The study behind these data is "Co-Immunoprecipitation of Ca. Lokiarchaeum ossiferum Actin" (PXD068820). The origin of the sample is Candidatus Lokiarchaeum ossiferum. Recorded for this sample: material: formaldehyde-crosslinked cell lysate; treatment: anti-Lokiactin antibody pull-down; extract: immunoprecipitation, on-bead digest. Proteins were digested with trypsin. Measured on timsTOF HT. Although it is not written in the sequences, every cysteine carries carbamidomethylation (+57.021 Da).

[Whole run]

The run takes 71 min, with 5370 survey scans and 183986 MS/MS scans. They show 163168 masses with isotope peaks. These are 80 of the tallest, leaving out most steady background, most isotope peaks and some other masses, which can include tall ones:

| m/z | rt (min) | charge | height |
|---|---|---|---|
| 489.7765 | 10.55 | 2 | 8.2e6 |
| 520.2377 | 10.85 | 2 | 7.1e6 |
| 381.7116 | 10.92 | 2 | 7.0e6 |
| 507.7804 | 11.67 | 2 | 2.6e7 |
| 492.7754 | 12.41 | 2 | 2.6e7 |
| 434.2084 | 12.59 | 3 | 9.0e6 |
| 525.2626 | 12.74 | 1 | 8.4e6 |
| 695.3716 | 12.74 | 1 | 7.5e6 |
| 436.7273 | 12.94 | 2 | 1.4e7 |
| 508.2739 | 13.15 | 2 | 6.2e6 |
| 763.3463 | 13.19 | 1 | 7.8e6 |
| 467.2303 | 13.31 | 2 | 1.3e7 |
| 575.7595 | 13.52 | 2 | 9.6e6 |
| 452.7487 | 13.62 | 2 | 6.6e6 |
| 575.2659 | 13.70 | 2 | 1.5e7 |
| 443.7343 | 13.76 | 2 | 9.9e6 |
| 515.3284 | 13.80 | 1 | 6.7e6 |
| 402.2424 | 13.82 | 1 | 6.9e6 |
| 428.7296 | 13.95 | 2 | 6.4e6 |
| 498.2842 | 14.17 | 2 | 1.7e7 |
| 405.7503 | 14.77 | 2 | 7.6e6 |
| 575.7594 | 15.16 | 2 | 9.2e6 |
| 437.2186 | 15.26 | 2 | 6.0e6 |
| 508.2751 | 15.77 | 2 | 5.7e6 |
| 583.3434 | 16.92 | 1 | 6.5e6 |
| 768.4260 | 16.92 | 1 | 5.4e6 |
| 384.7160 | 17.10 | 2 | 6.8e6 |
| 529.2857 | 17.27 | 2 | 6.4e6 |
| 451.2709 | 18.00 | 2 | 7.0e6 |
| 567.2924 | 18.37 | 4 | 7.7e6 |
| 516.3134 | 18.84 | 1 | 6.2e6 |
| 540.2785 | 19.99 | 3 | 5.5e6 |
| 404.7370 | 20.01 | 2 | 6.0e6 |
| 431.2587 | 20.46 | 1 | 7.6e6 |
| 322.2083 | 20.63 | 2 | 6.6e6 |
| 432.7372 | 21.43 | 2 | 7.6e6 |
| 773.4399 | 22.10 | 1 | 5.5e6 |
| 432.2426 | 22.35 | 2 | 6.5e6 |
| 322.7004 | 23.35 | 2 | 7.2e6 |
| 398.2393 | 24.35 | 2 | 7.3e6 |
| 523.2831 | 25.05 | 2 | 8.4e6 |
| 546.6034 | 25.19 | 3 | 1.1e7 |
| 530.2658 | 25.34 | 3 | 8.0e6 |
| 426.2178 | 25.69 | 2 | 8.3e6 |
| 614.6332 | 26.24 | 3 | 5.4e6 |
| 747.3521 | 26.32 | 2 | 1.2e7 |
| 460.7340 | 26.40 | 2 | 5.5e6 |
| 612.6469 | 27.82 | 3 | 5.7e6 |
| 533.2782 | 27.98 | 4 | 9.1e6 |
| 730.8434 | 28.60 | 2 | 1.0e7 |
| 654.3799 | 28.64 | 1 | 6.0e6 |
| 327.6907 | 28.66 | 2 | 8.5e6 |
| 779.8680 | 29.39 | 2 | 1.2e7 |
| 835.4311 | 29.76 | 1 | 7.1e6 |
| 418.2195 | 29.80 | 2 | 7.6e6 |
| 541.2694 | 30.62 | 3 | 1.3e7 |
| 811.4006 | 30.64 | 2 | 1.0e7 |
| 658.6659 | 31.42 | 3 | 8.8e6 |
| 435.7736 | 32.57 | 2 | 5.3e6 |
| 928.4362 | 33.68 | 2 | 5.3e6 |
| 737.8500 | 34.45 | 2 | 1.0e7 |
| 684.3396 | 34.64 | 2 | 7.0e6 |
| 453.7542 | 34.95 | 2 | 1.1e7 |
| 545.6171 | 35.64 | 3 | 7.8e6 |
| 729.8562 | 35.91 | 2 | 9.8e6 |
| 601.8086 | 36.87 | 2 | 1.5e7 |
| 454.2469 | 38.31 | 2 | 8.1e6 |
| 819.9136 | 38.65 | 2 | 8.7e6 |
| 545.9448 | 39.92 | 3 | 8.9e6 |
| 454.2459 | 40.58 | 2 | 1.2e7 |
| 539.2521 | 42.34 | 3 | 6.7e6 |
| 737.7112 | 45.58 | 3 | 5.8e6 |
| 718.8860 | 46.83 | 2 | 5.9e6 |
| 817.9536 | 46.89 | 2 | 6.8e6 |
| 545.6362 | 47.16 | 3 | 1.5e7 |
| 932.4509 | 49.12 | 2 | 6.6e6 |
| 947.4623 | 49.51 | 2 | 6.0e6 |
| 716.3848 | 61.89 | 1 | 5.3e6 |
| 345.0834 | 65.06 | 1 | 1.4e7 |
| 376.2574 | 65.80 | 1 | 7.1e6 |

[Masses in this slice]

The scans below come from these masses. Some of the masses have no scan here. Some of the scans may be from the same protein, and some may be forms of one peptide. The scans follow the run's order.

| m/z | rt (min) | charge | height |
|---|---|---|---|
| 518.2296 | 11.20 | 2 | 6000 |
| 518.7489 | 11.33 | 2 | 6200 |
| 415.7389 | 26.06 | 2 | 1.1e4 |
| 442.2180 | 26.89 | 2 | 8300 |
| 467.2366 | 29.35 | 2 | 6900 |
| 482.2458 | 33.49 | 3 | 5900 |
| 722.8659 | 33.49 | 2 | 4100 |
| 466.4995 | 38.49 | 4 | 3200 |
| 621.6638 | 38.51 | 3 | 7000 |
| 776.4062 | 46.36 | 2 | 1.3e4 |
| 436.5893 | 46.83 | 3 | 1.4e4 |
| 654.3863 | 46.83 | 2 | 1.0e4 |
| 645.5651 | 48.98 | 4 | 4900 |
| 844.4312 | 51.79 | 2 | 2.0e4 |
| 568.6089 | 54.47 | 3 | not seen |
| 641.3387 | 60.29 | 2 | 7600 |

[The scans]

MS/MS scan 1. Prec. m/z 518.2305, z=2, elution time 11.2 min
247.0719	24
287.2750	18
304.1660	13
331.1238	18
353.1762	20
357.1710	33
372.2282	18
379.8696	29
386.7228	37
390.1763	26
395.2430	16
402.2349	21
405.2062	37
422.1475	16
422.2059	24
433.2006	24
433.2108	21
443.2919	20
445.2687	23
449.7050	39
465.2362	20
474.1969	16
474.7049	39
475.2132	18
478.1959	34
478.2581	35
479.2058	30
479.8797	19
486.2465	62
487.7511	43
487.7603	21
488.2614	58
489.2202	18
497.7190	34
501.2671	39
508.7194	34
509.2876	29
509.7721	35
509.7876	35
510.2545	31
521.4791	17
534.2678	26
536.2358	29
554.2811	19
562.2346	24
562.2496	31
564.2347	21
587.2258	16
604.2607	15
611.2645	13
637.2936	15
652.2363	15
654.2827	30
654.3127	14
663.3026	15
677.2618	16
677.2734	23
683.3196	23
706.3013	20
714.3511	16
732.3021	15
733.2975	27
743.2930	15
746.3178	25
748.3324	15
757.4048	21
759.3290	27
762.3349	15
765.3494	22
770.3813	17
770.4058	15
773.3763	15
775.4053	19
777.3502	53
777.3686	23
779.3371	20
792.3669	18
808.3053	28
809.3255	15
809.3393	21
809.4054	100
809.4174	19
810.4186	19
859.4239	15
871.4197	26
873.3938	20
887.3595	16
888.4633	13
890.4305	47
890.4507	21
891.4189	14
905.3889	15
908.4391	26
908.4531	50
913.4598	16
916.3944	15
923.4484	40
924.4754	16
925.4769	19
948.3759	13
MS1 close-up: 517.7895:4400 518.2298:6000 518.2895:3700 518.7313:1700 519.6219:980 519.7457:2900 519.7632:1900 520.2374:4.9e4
Possible sequences:
1. ARMDEEER (0.55)
Protein: Tetratricopeptide repeat protein (NEF87_003838, A0ABY6HW32), if the peptide is right
Annotation: 562.2496 (y4) | 808.3053 (y6) | 433.2006 (y3) | 677.2734 (y5) | 474.1969 (y7-NH3^2) | 732.3021 (b6) | 304.1660 (y2)

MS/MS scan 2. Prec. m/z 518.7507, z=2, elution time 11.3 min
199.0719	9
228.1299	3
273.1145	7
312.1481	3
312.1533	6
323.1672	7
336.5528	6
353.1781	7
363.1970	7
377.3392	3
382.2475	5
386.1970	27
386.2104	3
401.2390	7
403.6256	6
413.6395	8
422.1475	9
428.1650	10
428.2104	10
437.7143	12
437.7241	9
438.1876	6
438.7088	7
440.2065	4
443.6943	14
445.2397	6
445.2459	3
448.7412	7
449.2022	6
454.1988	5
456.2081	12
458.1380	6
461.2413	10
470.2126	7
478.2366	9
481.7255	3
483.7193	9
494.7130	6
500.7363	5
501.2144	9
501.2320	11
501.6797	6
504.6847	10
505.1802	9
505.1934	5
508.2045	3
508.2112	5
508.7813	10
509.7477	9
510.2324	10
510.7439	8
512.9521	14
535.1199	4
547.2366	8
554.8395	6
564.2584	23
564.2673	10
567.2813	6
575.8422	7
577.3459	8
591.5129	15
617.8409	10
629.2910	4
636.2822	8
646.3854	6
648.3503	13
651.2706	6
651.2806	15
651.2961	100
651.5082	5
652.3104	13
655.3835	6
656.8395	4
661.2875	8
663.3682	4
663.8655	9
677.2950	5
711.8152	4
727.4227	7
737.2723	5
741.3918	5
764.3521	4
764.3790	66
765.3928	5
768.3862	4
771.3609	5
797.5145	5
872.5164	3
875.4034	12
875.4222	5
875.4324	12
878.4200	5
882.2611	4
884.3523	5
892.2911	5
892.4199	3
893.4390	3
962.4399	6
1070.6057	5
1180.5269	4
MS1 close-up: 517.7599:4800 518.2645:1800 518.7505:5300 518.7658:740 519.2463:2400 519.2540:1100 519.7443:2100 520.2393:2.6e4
Possible sequences:
1. GSQISSNTDK (0.90)
Protein: Tetratricopeptide repeat protein (NEF87_003838, A0ABY6HW32)
Annotation: 651.2961 (y6) | 764.3790 (y7) | 386.1970 (b4) | 564.2584 (y5) | 437.7143 (y8-H2O^2) | 456.2081 (b5-NH3) | 875.4034 (y8-NH3) | 510.2324 (parent-NH3^2) | 509.7477 (parent-H2O^2) | 547.2366 (y5-NH3) | 273.1145 (b3) | 962.4399 (y9-NH3) | 481.7255 (y9-NH3^2) | 892.4199 (y8)

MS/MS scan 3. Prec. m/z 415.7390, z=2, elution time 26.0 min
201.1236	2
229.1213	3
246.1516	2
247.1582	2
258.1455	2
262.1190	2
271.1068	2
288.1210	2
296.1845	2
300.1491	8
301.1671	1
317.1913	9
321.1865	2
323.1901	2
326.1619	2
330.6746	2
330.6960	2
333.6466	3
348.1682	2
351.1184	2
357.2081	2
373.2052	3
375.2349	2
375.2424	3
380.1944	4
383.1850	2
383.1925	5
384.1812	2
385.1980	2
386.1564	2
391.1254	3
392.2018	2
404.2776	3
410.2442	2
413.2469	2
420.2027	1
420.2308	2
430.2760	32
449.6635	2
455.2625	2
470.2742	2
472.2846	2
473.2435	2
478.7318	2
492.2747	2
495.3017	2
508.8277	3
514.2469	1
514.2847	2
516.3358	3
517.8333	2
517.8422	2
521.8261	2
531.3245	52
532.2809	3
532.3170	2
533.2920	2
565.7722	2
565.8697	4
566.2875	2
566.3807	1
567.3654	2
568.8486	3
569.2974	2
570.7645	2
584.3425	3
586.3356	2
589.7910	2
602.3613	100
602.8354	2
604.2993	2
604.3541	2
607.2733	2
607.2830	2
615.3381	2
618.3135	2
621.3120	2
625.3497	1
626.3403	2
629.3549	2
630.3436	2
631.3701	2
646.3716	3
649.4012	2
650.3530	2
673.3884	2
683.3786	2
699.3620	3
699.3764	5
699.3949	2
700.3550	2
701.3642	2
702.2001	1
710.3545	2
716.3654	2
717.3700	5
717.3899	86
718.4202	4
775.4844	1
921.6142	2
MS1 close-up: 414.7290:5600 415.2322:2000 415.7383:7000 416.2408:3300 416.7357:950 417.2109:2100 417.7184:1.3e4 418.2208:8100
Possible sequences:
1. LDATLAAR (0.99)
Protein: glycine dehydrogenase (aminomethyl-transferring) (NEF87_002433, A0ABY6HRK8)
Annotation: 602.3613 (y6) | 717.3899 (y7) | 531.3245 (y5) | 430.2760 (y4) | 317.1913 (y3) | 699.3764 (y7-H2O) | 383.1925 (b4-H2O) | 229.1213 (b2) | 584.3425 (y6-H2O) | 288.1210 (internal DAT) | 246.1516 (y2) | 201.1236 (a2) | 700.3550 (y7-NH3) | 413.2469 (y4-NH3) | 514.2847 (b5)

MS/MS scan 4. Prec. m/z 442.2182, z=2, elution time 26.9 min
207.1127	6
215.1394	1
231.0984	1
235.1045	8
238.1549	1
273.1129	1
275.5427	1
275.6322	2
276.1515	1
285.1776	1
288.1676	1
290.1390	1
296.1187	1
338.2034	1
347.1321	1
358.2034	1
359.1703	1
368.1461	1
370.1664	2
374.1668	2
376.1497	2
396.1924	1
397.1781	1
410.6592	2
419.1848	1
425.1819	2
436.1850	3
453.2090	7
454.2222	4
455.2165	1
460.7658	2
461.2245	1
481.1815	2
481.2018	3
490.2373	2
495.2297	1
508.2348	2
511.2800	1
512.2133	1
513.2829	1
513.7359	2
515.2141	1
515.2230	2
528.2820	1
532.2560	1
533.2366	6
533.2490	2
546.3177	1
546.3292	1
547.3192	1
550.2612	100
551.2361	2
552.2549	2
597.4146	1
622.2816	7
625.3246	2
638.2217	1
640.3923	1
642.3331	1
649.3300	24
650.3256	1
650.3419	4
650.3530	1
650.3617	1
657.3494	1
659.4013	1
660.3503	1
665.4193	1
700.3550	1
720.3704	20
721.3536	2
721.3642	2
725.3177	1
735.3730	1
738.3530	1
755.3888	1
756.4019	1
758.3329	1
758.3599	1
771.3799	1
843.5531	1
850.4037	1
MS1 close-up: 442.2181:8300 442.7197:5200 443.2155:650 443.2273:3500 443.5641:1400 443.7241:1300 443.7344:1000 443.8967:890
Possible sequences:
1. YAVPYDR (0.95)
Protein: glycine dehydrogenase (aminomethyl-transferring) (NEF87_002433, A0ABY6HRK8)
Annotation: 550.2612 (y4) | 649.3300 (y5) | 720.3704 (y6) | 235.1045 (b2) | 453.2090 (y3) | 533.2366 (y4-NH3) | 207.1127 (a2) | 436.1850 (y3-NH3) | 376.1497 (internal PYD) | 275.6322 (y4^2) | 532.2560 (y4-H2O)

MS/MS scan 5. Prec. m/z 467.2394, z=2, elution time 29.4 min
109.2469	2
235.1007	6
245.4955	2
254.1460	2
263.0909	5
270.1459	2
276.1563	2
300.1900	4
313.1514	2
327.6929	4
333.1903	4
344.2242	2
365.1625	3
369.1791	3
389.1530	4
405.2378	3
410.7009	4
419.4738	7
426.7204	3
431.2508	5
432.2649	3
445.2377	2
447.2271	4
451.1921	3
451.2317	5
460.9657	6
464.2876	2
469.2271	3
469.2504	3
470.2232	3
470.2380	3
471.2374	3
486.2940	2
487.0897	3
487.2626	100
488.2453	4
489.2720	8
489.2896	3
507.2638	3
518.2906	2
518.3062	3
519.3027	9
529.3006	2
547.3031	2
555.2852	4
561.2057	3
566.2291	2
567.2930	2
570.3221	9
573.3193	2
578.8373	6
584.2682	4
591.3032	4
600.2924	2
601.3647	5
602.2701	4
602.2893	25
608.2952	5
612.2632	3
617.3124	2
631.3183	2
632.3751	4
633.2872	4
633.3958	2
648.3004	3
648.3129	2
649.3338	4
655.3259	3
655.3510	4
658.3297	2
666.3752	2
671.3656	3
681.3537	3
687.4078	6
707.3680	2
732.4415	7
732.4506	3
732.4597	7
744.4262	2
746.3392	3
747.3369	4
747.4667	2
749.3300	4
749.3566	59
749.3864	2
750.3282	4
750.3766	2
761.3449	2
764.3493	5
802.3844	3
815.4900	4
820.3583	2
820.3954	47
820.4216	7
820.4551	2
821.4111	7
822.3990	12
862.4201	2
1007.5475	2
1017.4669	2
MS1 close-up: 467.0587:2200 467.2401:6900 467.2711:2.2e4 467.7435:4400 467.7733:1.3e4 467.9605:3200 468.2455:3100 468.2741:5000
Possible sequences:
1. IAFDPSQR (0.98)
Protein: Tetratricopeptide repeat protein (NEF87_003838, A0ABY6HW32)
Annotation: 487.2626 (y4) | 749.3566 (y6) | 820.3954 (y7) | 602.2893 (y5) | 410.7009 (y7^2) | 447.2271 (b4) | 802.3844 (y7-H2O) | 470.2380 (y4-NH3) | 469.2504 (y4-H2O) | 313.1514 (internal PSQ)

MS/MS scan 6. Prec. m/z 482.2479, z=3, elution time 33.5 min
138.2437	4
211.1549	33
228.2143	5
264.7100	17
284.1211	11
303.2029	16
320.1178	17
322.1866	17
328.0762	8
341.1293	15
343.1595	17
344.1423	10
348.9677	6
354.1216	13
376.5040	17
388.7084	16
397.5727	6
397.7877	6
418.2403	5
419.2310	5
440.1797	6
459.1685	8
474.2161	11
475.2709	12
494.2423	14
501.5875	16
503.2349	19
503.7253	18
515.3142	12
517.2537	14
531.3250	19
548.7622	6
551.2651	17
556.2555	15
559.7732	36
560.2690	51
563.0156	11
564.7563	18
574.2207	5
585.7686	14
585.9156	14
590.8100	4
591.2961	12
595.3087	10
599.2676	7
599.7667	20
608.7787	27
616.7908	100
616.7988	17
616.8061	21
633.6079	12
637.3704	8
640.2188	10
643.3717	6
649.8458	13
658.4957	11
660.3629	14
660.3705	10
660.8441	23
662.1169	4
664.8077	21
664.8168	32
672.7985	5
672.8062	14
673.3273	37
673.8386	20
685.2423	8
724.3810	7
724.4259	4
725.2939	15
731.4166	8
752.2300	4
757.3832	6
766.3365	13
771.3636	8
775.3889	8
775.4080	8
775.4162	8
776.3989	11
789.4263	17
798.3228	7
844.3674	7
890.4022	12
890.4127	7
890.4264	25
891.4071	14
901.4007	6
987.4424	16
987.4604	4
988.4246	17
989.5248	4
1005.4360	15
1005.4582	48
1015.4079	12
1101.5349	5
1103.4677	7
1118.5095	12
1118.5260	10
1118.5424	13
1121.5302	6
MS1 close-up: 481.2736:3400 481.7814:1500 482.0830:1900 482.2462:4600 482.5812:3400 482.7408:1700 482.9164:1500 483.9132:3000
Possible sequences:
1. VLNLDDDEIDKR (0.99)
Protein: Trehalose/maltose import ATP-binding protein MalK (NEF87_002474, A0ABY6HUG6)
Annotation: 616.7908 (y10^2) | 1005.4582 (y8) | 673.3273 (y11^2) | 559.7732 (y9^2) | 664.8168 (y11-NH3^2) | 890.4264 (y7) | 531.3250 (y4) | 503.2349 (y8^2) | 988.4246 (y8-NH3) | 343.1595 (internal NLD) | 551.2651 (y9-NH3^2) | 987.4424 (y8-H2O) | 344.1423 (internal LDD) | 1118.5260 (y9) | 660.3705 (y5) | 775.3889 (y6) | 459.1685 (internal LDDD) | 757.3832 (y6-H2O) | 418.2403 (y3)

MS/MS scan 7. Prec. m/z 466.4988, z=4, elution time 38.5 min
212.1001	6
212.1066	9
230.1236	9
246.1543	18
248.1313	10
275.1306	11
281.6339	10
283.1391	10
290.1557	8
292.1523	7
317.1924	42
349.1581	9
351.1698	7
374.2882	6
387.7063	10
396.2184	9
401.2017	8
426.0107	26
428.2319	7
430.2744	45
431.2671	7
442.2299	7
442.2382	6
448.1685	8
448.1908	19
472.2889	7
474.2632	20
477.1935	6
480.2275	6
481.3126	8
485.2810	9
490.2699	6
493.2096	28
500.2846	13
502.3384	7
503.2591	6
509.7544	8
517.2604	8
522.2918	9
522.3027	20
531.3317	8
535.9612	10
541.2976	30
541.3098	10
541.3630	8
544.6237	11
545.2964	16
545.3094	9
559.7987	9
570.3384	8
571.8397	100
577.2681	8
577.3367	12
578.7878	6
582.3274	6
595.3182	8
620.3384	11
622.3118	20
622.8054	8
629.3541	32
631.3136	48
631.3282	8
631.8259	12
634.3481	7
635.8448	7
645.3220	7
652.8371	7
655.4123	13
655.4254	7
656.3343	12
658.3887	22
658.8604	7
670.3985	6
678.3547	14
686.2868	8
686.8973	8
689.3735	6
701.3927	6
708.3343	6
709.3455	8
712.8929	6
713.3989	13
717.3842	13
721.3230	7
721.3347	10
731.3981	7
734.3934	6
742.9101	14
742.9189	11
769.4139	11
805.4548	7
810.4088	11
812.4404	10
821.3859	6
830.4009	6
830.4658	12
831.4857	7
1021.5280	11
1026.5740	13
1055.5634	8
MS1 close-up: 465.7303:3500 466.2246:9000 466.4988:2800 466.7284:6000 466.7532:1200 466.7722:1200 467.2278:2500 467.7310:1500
Relative to scan 3, the neutral mass is about 1032.50 Da heavier. Shared peaks include that scan's y2, y3, y4, y5 and y7.
Possible sequences:
1. SGPHNLDVGRLDATLAAR (0.99)
Protein: glycine dehydrogenase (aminomethyl-transferring) (NEF87_002433, A0ABY6HRK8)
Annotation: 571.8397 (y11^2) | 631.3136 (b12^2) | 430.2744 (y4) | 317.1924 (y3) | 629.3541 (y12^2) | 541.2976 (y15^3) | 493.2096 (b5) | 522.3027 (y10^2) | 622.3118 (b12-H2O^2) | 246.1543 (y2) | 742.9101 (y14^2) | 717.3842 (y7) | 1026.5740 (y10-NH3) | 830.4658 (y8) | 620.3384 (y12-H2O^2) | 349.1581 (internal PHN) | 485.2810 (y9-NH3^2) | 531.3317 (y5) | 401.2017 (internal LDAT) | 622.8054 (b12-NH3^2) | 517.2604 (b10^2) | 577.2681 (internal PHNLD) | 721.3230 (b7) | 442.2299 (internal NLDV) | 734.3934 (y14-NH3^2) | 442.2382 (internal GRLD)

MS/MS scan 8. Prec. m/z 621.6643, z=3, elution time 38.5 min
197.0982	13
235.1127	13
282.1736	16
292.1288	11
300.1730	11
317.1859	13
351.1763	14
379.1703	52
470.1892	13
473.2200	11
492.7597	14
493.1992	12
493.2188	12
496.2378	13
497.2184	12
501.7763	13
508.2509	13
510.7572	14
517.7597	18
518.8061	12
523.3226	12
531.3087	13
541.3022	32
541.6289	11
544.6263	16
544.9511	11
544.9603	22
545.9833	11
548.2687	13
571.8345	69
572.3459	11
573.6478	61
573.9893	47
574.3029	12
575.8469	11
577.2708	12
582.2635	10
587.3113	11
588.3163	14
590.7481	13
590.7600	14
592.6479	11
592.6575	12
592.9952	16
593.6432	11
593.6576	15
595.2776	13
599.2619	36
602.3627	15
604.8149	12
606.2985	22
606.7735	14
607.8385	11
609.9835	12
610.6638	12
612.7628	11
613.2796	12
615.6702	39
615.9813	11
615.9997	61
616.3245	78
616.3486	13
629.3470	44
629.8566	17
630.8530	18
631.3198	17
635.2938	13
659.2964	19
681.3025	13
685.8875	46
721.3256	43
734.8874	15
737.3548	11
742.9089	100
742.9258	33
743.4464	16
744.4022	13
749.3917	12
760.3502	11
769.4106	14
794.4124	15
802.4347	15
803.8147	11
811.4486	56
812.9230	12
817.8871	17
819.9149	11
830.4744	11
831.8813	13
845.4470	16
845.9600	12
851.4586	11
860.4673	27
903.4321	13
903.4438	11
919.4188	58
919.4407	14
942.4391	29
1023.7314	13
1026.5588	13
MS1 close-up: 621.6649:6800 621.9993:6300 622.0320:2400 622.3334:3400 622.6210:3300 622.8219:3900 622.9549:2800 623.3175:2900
The same neutral mass as scan 7, at another charge and at about the same time. Recurring here: scan 7's b5, b7, b12^2, y8, y11^2, y12^2 and y14^2.
Possible sequences:
1. SGPHNLDVGRLDATLAAR (0.90)
Protein: glycine dehydrogenase (aminomethyl-transferring) (NEF87_002433, A0ABY6HRK8)
Annotation: 742.9089 (y14^2) | 571.8345 (y11^2) | 573.6478 (y16^3) | 615.9997 (parent-H2O^3 13C) | 811.4486 (y15^2) | 379.1703 (b4) | 685.8875 (y13^2) | 629.3470 (y12^2) | 721.3256 (b7) | 615.6702 (parent-H2O^3) | 606.2985 (b6) | 631.3198 (b12^2) | 592.9952 (y17^3 13C) | 602.3627 (y6) | 802.4347 (y15-H2O^2) | 351.1763 (a4) | 1026.5588 (y10-NH3) | 508.2509 (b10-H2O^2) | 493.2188 (b5) | 592.6575 (y17^3) | 577.2708 (internal PHNLD) | 615.9813 (parent-NH3^3) | 851.4586 (y16-NH3^2) | 830.4744 (y8)

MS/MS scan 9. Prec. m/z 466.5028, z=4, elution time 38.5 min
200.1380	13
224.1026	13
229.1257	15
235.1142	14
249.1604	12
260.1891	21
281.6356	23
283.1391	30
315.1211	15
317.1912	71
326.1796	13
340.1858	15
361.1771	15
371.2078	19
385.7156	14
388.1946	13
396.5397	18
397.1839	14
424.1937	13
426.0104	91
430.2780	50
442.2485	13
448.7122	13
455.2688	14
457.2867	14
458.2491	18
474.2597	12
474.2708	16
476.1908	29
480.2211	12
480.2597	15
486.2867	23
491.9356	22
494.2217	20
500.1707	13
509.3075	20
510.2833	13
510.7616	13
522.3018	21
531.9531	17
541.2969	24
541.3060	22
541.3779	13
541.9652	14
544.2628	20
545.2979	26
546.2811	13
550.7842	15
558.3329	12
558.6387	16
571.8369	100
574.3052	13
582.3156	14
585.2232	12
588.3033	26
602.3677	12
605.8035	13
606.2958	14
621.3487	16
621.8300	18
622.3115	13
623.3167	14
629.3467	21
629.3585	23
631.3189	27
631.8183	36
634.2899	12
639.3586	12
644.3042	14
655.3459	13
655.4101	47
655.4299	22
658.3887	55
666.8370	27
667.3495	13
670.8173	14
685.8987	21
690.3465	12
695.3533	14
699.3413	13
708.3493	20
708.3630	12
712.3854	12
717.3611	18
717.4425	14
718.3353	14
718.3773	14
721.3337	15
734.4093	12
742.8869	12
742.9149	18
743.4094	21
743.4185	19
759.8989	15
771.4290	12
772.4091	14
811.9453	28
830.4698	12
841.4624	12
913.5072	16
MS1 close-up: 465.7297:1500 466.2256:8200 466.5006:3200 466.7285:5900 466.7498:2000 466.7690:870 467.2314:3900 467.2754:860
The same neutral mass as scan 8, in a different charge state and at about the same time. Shared peaks include scan 8's b7, b12^2, y6, y8, y11^2, y12^2, y13^2 and y14^2.
Possible sequences:
1. SGPHNLDVGRLDATLAAR (0.99)
Protein: glycine dehydrogenase (aminomethyl-transferring) (NEF87_002433, A0ABY6HRK8)
Annotation: 571.8369 (y11^2) | 317.1912 (y3) | 430.2780 (y4) | 631.8183 (b12^2 13C) | 476.1908 (b5-NH3) | 631.3189 (b12^2) | 666.8370 (b13^2) | 541.2969 (y15^3) | 522.3018 (y10^2) | 685.8987 (y13^2) | 629.3467 (y12^2) | 708.3493 (b14-H2O^2) | 743.4185 (y14^2 13C) | 717.3611 (b14^2) | 742.9149 (y14^2) | 721.3337 (b7) | 606.2958 (b6) | 622.3115 (b12-H2O^2) | 224.1026 (b3-H2O) | 602.3677 (y6) | 734.4093 (y14-NH3^2) | 830.4698 (y8) | 480.2211 (internal HNLD)

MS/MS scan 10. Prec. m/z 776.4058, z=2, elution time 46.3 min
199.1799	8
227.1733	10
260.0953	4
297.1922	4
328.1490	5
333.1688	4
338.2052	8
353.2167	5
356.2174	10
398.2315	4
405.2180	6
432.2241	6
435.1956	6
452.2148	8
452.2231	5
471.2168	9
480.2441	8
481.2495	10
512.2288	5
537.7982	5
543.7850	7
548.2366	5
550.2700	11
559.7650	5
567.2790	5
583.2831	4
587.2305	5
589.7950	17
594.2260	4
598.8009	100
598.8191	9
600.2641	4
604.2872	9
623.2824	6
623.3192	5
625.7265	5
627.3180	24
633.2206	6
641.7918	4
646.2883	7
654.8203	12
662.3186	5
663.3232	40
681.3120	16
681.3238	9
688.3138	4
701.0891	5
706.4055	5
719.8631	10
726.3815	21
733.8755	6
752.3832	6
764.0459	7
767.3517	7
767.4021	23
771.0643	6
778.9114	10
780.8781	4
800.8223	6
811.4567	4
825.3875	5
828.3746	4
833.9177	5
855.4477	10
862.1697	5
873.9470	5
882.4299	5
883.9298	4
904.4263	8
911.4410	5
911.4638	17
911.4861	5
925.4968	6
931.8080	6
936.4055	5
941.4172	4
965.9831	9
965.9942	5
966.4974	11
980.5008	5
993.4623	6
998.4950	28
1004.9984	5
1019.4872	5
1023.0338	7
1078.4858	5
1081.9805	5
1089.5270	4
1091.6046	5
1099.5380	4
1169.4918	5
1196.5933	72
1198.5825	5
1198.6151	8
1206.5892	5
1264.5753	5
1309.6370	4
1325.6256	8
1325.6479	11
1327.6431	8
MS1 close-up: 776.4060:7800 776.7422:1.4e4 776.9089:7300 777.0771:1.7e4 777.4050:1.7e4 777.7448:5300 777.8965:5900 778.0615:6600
Possible sequences:
1. LIEPTSGQVFFEGK (0.99)
Protein: Trehalose/maltose import ATP-binding protein MalK (NEF87_002474, A0ABY6HUG6)
Annotation: 598.8009 (y11^2) | 1196.5933 (y11) | 663.3232 (y12^2) | 998.4950 (y9) | 627.3180 (y5) | 767.4021 (parent-H2O^2) | 726.3815 (y6) | 589.7950 (y11-H2O^2) | 911.4638 (y8) | 550.2700 (y10^2) | 1325.6479 (y12) | 719.8631 (y13^2) | 227.1733 (b2) | 356.2174 (b3) | 471.2168 (internal PTSGQ) | 480.2441 (y4) | 199.1799 (a2) | 338.2052 (b3-H2O) | 432.2241 (internal GQVF) | 925.4968 (b9) | 328.1490 (internal EPT) | 1099.5380 (y10)

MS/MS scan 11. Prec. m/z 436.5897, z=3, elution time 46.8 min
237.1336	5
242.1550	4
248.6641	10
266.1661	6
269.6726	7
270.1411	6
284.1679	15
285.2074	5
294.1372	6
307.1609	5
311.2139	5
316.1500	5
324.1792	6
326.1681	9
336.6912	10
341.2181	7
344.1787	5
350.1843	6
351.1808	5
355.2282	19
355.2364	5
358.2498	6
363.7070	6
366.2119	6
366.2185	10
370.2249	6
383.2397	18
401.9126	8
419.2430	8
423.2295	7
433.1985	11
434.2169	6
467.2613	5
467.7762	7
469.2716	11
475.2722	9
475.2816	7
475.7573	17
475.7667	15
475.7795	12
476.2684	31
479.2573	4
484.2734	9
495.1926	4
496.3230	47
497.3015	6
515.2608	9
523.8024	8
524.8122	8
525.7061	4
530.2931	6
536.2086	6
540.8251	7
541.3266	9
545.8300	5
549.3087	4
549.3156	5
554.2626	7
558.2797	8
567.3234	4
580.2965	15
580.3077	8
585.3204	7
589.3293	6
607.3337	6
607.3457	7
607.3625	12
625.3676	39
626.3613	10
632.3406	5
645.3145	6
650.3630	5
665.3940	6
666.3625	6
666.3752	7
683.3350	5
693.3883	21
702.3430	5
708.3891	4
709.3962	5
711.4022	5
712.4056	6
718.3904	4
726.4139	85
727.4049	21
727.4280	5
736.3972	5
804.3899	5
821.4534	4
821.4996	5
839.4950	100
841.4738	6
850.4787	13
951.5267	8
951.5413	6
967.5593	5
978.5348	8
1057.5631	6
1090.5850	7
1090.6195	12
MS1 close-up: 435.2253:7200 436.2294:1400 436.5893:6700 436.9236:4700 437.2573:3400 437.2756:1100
Possible sequences:
1. NILQITEIVHK (0.99)
Protein: glycine dehydrogenase (aminomethyl-transferring) (NEF87_002433, A0ABY6HRK8)
Annotation: 839.4950 (y7) | 726.4139 (y6) | 496.3230 (y4) | 625.3676 (y5) | 383.2397 (y3) | 284.1679 (y2) | 475.7667 (y8-NH3^2) | 607.3625 (y5-H2O) | 469.2716 (b4) | 248.6641 (y4^2) | 541.3266 (y9^2 13C) | 326.1681 (internal ITE-H2O) | 484.2734 (y8^2) | 540.8251 (y9^2) | 475.2816 (y8-H2O^2) | 341.2181 (b3) | 666.3752 (b6-NH3) | 366.2119 (y3-NH3) | 363.7070 (y6^2) | 665.3940 (b6-H2O) | 967.5593 (y8) | 821.4996 (y7-H2O) | 237.1336 (internal VH) | 709.3962 (y6-NH3) | 344.1787 (internal ITE) | 479.2573 (internal EIVH)

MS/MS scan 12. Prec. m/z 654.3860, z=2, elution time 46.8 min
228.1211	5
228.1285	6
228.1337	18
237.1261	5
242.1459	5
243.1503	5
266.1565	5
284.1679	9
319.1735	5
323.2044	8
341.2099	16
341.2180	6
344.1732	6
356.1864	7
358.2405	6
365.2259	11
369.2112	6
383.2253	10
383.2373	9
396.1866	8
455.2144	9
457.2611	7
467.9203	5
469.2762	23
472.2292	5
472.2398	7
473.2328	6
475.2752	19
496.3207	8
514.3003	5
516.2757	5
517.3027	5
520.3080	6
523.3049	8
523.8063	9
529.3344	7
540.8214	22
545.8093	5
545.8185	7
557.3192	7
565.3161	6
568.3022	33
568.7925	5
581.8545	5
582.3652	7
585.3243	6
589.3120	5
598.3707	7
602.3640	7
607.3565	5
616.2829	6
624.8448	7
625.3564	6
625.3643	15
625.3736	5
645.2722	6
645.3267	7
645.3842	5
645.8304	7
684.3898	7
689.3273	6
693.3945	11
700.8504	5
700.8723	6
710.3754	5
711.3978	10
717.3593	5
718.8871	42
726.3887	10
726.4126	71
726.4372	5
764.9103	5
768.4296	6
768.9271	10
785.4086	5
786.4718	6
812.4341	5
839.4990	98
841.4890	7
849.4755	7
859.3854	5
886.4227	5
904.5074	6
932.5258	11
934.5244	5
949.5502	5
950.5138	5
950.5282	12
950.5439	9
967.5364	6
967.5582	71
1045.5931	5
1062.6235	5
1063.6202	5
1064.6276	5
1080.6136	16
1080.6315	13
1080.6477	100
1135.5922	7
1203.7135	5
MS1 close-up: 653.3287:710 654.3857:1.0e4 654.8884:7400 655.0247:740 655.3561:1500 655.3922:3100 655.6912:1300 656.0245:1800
Same neutral mass as scan 11, at another charge and at about the same time. Recurring here: that scan's y2, y3, y4, y5, y6, y7, y8 and y9^2.
Possible sequences:
1. NILQITEIVHK (0.99)
Protein: glycine dehydrogenase (aminomethyl-transferring) (NEF87_002433, A0ABY6HRK8)
Annotation: 1080.6477 (y9) | 839.4990 (y7) | 726.4126 (y6) | 967.5582 (y8) | 469.2762 (b4) | 540.8214 (y9^2) | 475.2752 (y8-H2O^2) | 228.1337 (b2) | 625.3643 (y5) | 950.5282 (y8-NH3) | 365.2259 (y3-H2O) | 383.2373 (y3) | 284.1679 (y2) | 496.3207 (y4) | 323.2044 (b3-H2O) | 582.3652 (b5) | 457.2611 (internal ITEI) | 472.2398 (internal QITE) | 341.2180 (b3) | 645.3842 (parent-H2O^2) | 1064.6276 (y9-NH3 13C) | 607.3565 (y5-H2O) | 1063.6202 (y9-NH3) | 949.5502 (y8-H2O) | 1062.6235 (y9-H2O)

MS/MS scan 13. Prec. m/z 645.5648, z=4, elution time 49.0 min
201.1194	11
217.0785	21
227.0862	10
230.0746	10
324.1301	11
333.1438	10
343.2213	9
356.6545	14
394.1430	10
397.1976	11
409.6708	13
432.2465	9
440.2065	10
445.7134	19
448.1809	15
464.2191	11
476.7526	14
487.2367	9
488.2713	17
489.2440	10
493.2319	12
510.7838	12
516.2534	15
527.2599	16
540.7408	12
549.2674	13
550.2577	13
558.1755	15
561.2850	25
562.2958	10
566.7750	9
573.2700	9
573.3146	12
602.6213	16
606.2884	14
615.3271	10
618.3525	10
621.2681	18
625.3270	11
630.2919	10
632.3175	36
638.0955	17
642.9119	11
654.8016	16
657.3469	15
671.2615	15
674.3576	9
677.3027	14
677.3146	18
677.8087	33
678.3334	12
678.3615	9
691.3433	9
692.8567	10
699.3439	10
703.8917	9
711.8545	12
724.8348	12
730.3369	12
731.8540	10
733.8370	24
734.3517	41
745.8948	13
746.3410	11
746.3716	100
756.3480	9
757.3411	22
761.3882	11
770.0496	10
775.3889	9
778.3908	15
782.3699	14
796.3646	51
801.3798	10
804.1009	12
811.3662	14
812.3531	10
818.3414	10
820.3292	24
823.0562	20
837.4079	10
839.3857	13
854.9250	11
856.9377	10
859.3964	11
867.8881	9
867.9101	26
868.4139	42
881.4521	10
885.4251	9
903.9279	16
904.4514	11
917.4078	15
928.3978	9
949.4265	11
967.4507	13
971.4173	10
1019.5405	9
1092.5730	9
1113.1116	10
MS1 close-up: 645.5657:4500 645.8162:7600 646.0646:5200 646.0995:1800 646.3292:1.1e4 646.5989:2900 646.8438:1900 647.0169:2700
Possible sequences:
1. ICMHEFVIDAHLPNGVNAEDVAK (0.99)
Protein: glycine dehydrogenase (aminomethyl-transferring) (NEF87_002433, A0ABY6HRK8)
Annotation: 746.3716 (y7) | 868.4139 (b15^2 13C) | 632.3175 (y6) | 867.9101 (b15^2) | 561.2850 (y5) | 733.8370 (b12^2) | 917.4078 (b7) | 558.1755 (internal CMHE) | 671.2615 (b5) | 782.3699 (b13^2) | 677.3027 (b11^2) | 839.3857 (b14^2) | 409.6708 (b6^2) | 724.8348 (b12-H2O^2) | 324.1301 (internal DAH) | 859.3964 (b15-NH3^2) | 201.1194 (y2-NH3) | 818.3414 (b6) | 881.4521 (y17^2) | 885.4251 (y9-NH3) | 432.2465 (y4) | 775.3889 (y15^2) | 573.2700 (b9^2)

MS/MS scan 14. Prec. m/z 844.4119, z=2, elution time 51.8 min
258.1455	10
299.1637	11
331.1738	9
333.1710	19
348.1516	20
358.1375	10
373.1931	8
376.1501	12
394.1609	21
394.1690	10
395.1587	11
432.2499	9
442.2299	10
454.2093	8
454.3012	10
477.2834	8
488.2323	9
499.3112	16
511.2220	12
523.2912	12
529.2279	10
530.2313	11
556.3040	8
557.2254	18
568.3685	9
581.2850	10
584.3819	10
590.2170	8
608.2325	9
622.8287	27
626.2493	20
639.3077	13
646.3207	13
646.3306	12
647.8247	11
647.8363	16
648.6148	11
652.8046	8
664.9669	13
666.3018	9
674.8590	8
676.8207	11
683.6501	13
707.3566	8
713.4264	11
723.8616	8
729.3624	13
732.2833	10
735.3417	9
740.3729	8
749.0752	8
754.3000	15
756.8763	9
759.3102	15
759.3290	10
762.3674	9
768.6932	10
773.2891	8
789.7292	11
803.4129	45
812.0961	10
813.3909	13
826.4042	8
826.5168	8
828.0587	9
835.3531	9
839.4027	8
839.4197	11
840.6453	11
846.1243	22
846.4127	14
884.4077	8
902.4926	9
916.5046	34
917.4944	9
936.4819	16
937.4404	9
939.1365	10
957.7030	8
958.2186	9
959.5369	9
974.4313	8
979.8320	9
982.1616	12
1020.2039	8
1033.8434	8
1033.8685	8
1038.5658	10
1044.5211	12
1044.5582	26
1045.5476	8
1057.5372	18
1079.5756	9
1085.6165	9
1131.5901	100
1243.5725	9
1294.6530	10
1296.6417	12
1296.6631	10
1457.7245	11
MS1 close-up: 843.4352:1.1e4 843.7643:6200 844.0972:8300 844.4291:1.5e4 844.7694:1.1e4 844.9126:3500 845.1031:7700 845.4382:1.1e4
Possible sequences:
1. ETYYSQIEEIVGEK (0.99)
Protein: Tetratricopeptide repeat protein (NEF87_003838, A0ABY6HW32)
Annotation: 1131.5901 (y10) | 803.4129 (y7) | 916.5046 (y8) | 1044.5582 (y9) | 394.1609 (b3) | 626.2493 (b5-H2O) | 557.2254 (b4) | 754.3000 (b6-H2O) | 729.3624 (y12^2) | 376.1501 (b3-H2O) | 1457.7245 (y12) | 647.8247 (y11^2) | 258.1455 (y2-H2O) | 1294.6530 (y11) | 529.2279 (a4) | 432.2499 (y4)

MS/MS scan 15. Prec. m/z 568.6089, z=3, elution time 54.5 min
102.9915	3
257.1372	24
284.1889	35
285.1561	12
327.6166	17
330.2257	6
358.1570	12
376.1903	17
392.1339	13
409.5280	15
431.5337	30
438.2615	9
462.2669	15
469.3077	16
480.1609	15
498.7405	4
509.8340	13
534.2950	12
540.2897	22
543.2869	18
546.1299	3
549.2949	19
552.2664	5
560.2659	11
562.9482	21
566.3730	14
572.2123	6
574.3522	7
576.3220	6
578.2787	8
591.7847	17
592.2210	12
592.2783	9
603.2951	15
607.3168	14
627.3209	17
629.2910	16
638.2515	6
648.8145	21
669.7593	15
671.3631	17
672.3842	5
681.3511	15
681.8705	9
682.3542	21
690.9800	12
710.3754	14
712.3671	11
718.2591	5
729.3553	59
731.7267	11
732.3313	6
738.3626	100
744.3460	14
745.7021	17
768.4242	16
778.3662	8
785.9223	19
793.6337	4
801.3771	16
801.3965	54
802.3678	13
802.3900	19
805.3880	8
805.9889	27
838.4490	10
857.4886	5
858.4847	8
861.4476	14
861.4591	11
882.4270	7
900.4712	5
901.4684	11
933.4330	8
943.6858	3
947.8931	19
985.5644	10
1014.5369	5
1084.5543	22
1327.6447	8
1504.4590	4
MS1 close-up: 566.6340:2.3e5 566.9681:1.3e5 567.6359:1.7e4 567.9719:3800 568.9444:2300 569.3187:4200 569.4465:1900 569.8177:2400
Possible sequences:
1. DIDFEALVHSDLSSR (0.40)
Protein: Tetratricopeptide repeat protein (NEF87_003838, A0ABY6HW32), if the peptide is right
Annotation: 738.3626 (y13^2) | 729.3553 (y13-H2O^2) | 1084.5543 (y10) | 562.9482 (parent-NH3^3) | 376.1903 (internal IDF) | 801.3771 (y7) | 462.2669 (y4) | 607.3168 (y11^2) | 560.2659 (y5-NH3) | 882.4270 (y8-H2O) | 900.4712 (y8)

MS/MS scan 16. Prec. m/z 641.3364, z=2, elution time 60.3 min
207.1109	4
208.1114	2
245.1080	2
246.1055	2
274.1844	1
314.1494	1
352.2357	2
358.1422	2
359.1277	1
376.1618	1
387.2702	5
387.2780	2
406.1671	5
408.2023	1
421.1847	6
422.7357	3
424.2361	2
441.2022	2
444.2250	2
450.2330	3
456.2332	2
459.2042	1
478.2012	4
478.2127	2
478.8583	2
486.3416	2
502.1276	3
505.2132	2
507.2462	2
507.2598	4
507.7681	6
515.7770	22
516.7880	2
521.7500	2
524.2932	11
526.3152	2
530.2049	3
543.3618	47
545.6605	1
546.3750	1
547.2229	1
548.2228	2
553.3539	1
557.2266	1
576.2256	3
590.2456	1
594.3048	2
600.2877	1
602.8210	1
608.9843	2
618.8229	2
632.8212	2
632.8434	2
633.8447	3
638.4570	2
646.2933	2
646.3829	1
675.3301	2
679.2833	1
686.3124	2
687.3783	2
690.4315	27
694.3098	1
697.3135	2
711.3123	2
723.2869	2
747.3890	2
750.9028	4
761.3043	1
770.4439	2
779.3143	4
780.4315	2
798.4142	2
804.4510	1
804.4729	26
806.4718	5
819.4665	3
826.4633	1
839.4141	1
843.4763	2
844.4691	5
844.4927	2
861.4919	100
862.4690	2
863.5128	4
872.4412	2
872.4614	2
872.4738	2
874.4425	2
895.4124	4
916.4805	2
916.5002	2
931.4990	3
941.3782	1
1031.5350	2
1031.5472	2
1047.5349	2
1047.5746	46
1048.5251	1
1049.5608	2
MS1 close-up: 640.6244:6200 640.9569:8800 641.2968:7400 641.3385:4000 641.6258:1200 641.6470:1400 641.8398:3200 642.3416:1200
Possible sequences:
1. SFWGNFGVLVR (0.99)
Protein: glycine dehydrogenase (aminomethyl-transferring) (NEF87_002433, A0ABY6HRK8)
Annotation: 861.4919 (y8) | 543.3618 (y5) | 1047.5746 (y9) | 690.4315 (y6) | 804.4729 (y7) | 515.7770 (y9-NH3^2) | 524.2932 (y9^2) | 421.1847 (b3) | 844.4691 (y8-NH3) | 387.2702 (y3) | 207.1109 (a2) | 779.3143 (b7-NH3) | 895.4124 (b8) | 422.7357 (y8-NH3^2) | 478.2127 (b4) | 486.3416 (y4) | 632.8212 (parent-NH3^2) | 376.1618 (internal GNFG) | 274.1844 (y2)

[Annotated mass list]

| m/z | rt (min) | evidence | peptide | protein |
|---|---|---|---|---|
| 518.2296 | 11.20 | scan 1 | ARMDEEER (uncertain) | Tetratricopeptide repeat protein (A0ABY6HW32), if the peptide is right |
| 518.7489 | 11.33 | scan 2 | GSQISSNTDK | Tetratricopeptide repeat protein (A0ABY6HW32) |
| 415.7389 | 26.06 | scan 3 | LDATLAAR | glycine dehydrogenase (aminomethyl-transferring) (A0ABY6HRK8) |
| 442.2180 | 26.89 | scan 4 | YAVPYDR | glycine dehydrogenase (aminomethyl-transferring) (A0ABY6HRK8) |
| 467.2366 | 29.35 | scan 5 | IAFDPSQR | Tetratricopeptide repeat protein (A0ABY6HW32) |
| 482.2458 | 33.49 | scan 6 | VLNLDDDEIDKR | Trehalose/maltose import ATP-binding protein MalK (A0ABY6HUG6) |
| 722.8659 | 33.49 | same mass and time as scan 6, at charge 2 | VLNLDDDEIDKR | Trehalose/maltose import ATP-binding protein MalK (A0ABY6HUG6) |
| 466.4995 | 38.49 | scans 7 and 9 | SGPHNLDVGRLDATLAAR | glycine dehydrogenase (aminomethyl-transferring) (A0ABY6HRK8) |
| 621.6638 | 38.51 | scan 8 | SGPHNLDVGRLDATLAAR | glycine dehydrogenase (aminomethyl-transferring) (A0ABY6HRK8) |
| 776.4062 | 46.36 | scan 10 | LIEPTSGQVFFEGK | Trehalose/maltose import ATP-binding protein MalK (A0ABY6HUG6) |
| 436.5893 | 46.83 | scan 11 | NILQITEIVHK | glycine dehydrogenase (aminomethyl-transferring) (A0ABY6HRK8) |
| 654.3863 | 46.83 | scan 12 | NILQITEIVHK | glycine dehydrogenase (aminomethyl-transferring) (A0ABY6HRK8) |
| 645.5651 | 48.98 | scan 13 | ICMHEFVIDAHLPNGVNAEDVAK | glycine dehydrogenase (aminomethyl-transferring) (A0ABY6HRK8) |
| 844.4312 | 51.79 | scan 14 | ETYYSQIEEIVGEK | Tetratricopeptide repeat protein (A0ABY6HW32) |
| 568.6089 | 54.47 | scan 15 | DIDFEALVHSDLSSR (only a guess) | Tetratricopeptide repeat protein (A0ABY6HW32), if the peptide is right |
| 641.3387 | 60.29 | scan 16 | SFWGNFGVLVR | glycine dehydrogenase (aminomethyl-transferring) (A0ABY6HRK8) |

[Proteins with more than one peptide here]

- Scans 2, 5 and 14: 3 peptides of Tetratricopeptide repeat protein (NEF87_003838, A0ABY6HW32). These scans cover residues 697-710, 917-924 and 1065-1074 of its 1244 residues. Scans 1 and 15 may belong here too.
- Scans 3, 4, 7, 8, 9, 11, 12, 13 and 16: 6 peptides of glycine dehydrogenase (aminomethyl-transferring) (NEF87_002433, A0ABY6HRK8). These scans cover residues 224-234, 322-332, 367-396 and 454-471 of its 477 residues.
- Scans 6 and 10: 2 peptides of Trehalose/maltose import ATP-binding protein MalK (NEF87_002474, A0ABY6HUG6). These scans cover residues 68-81 and 123-134 of its 262 residues.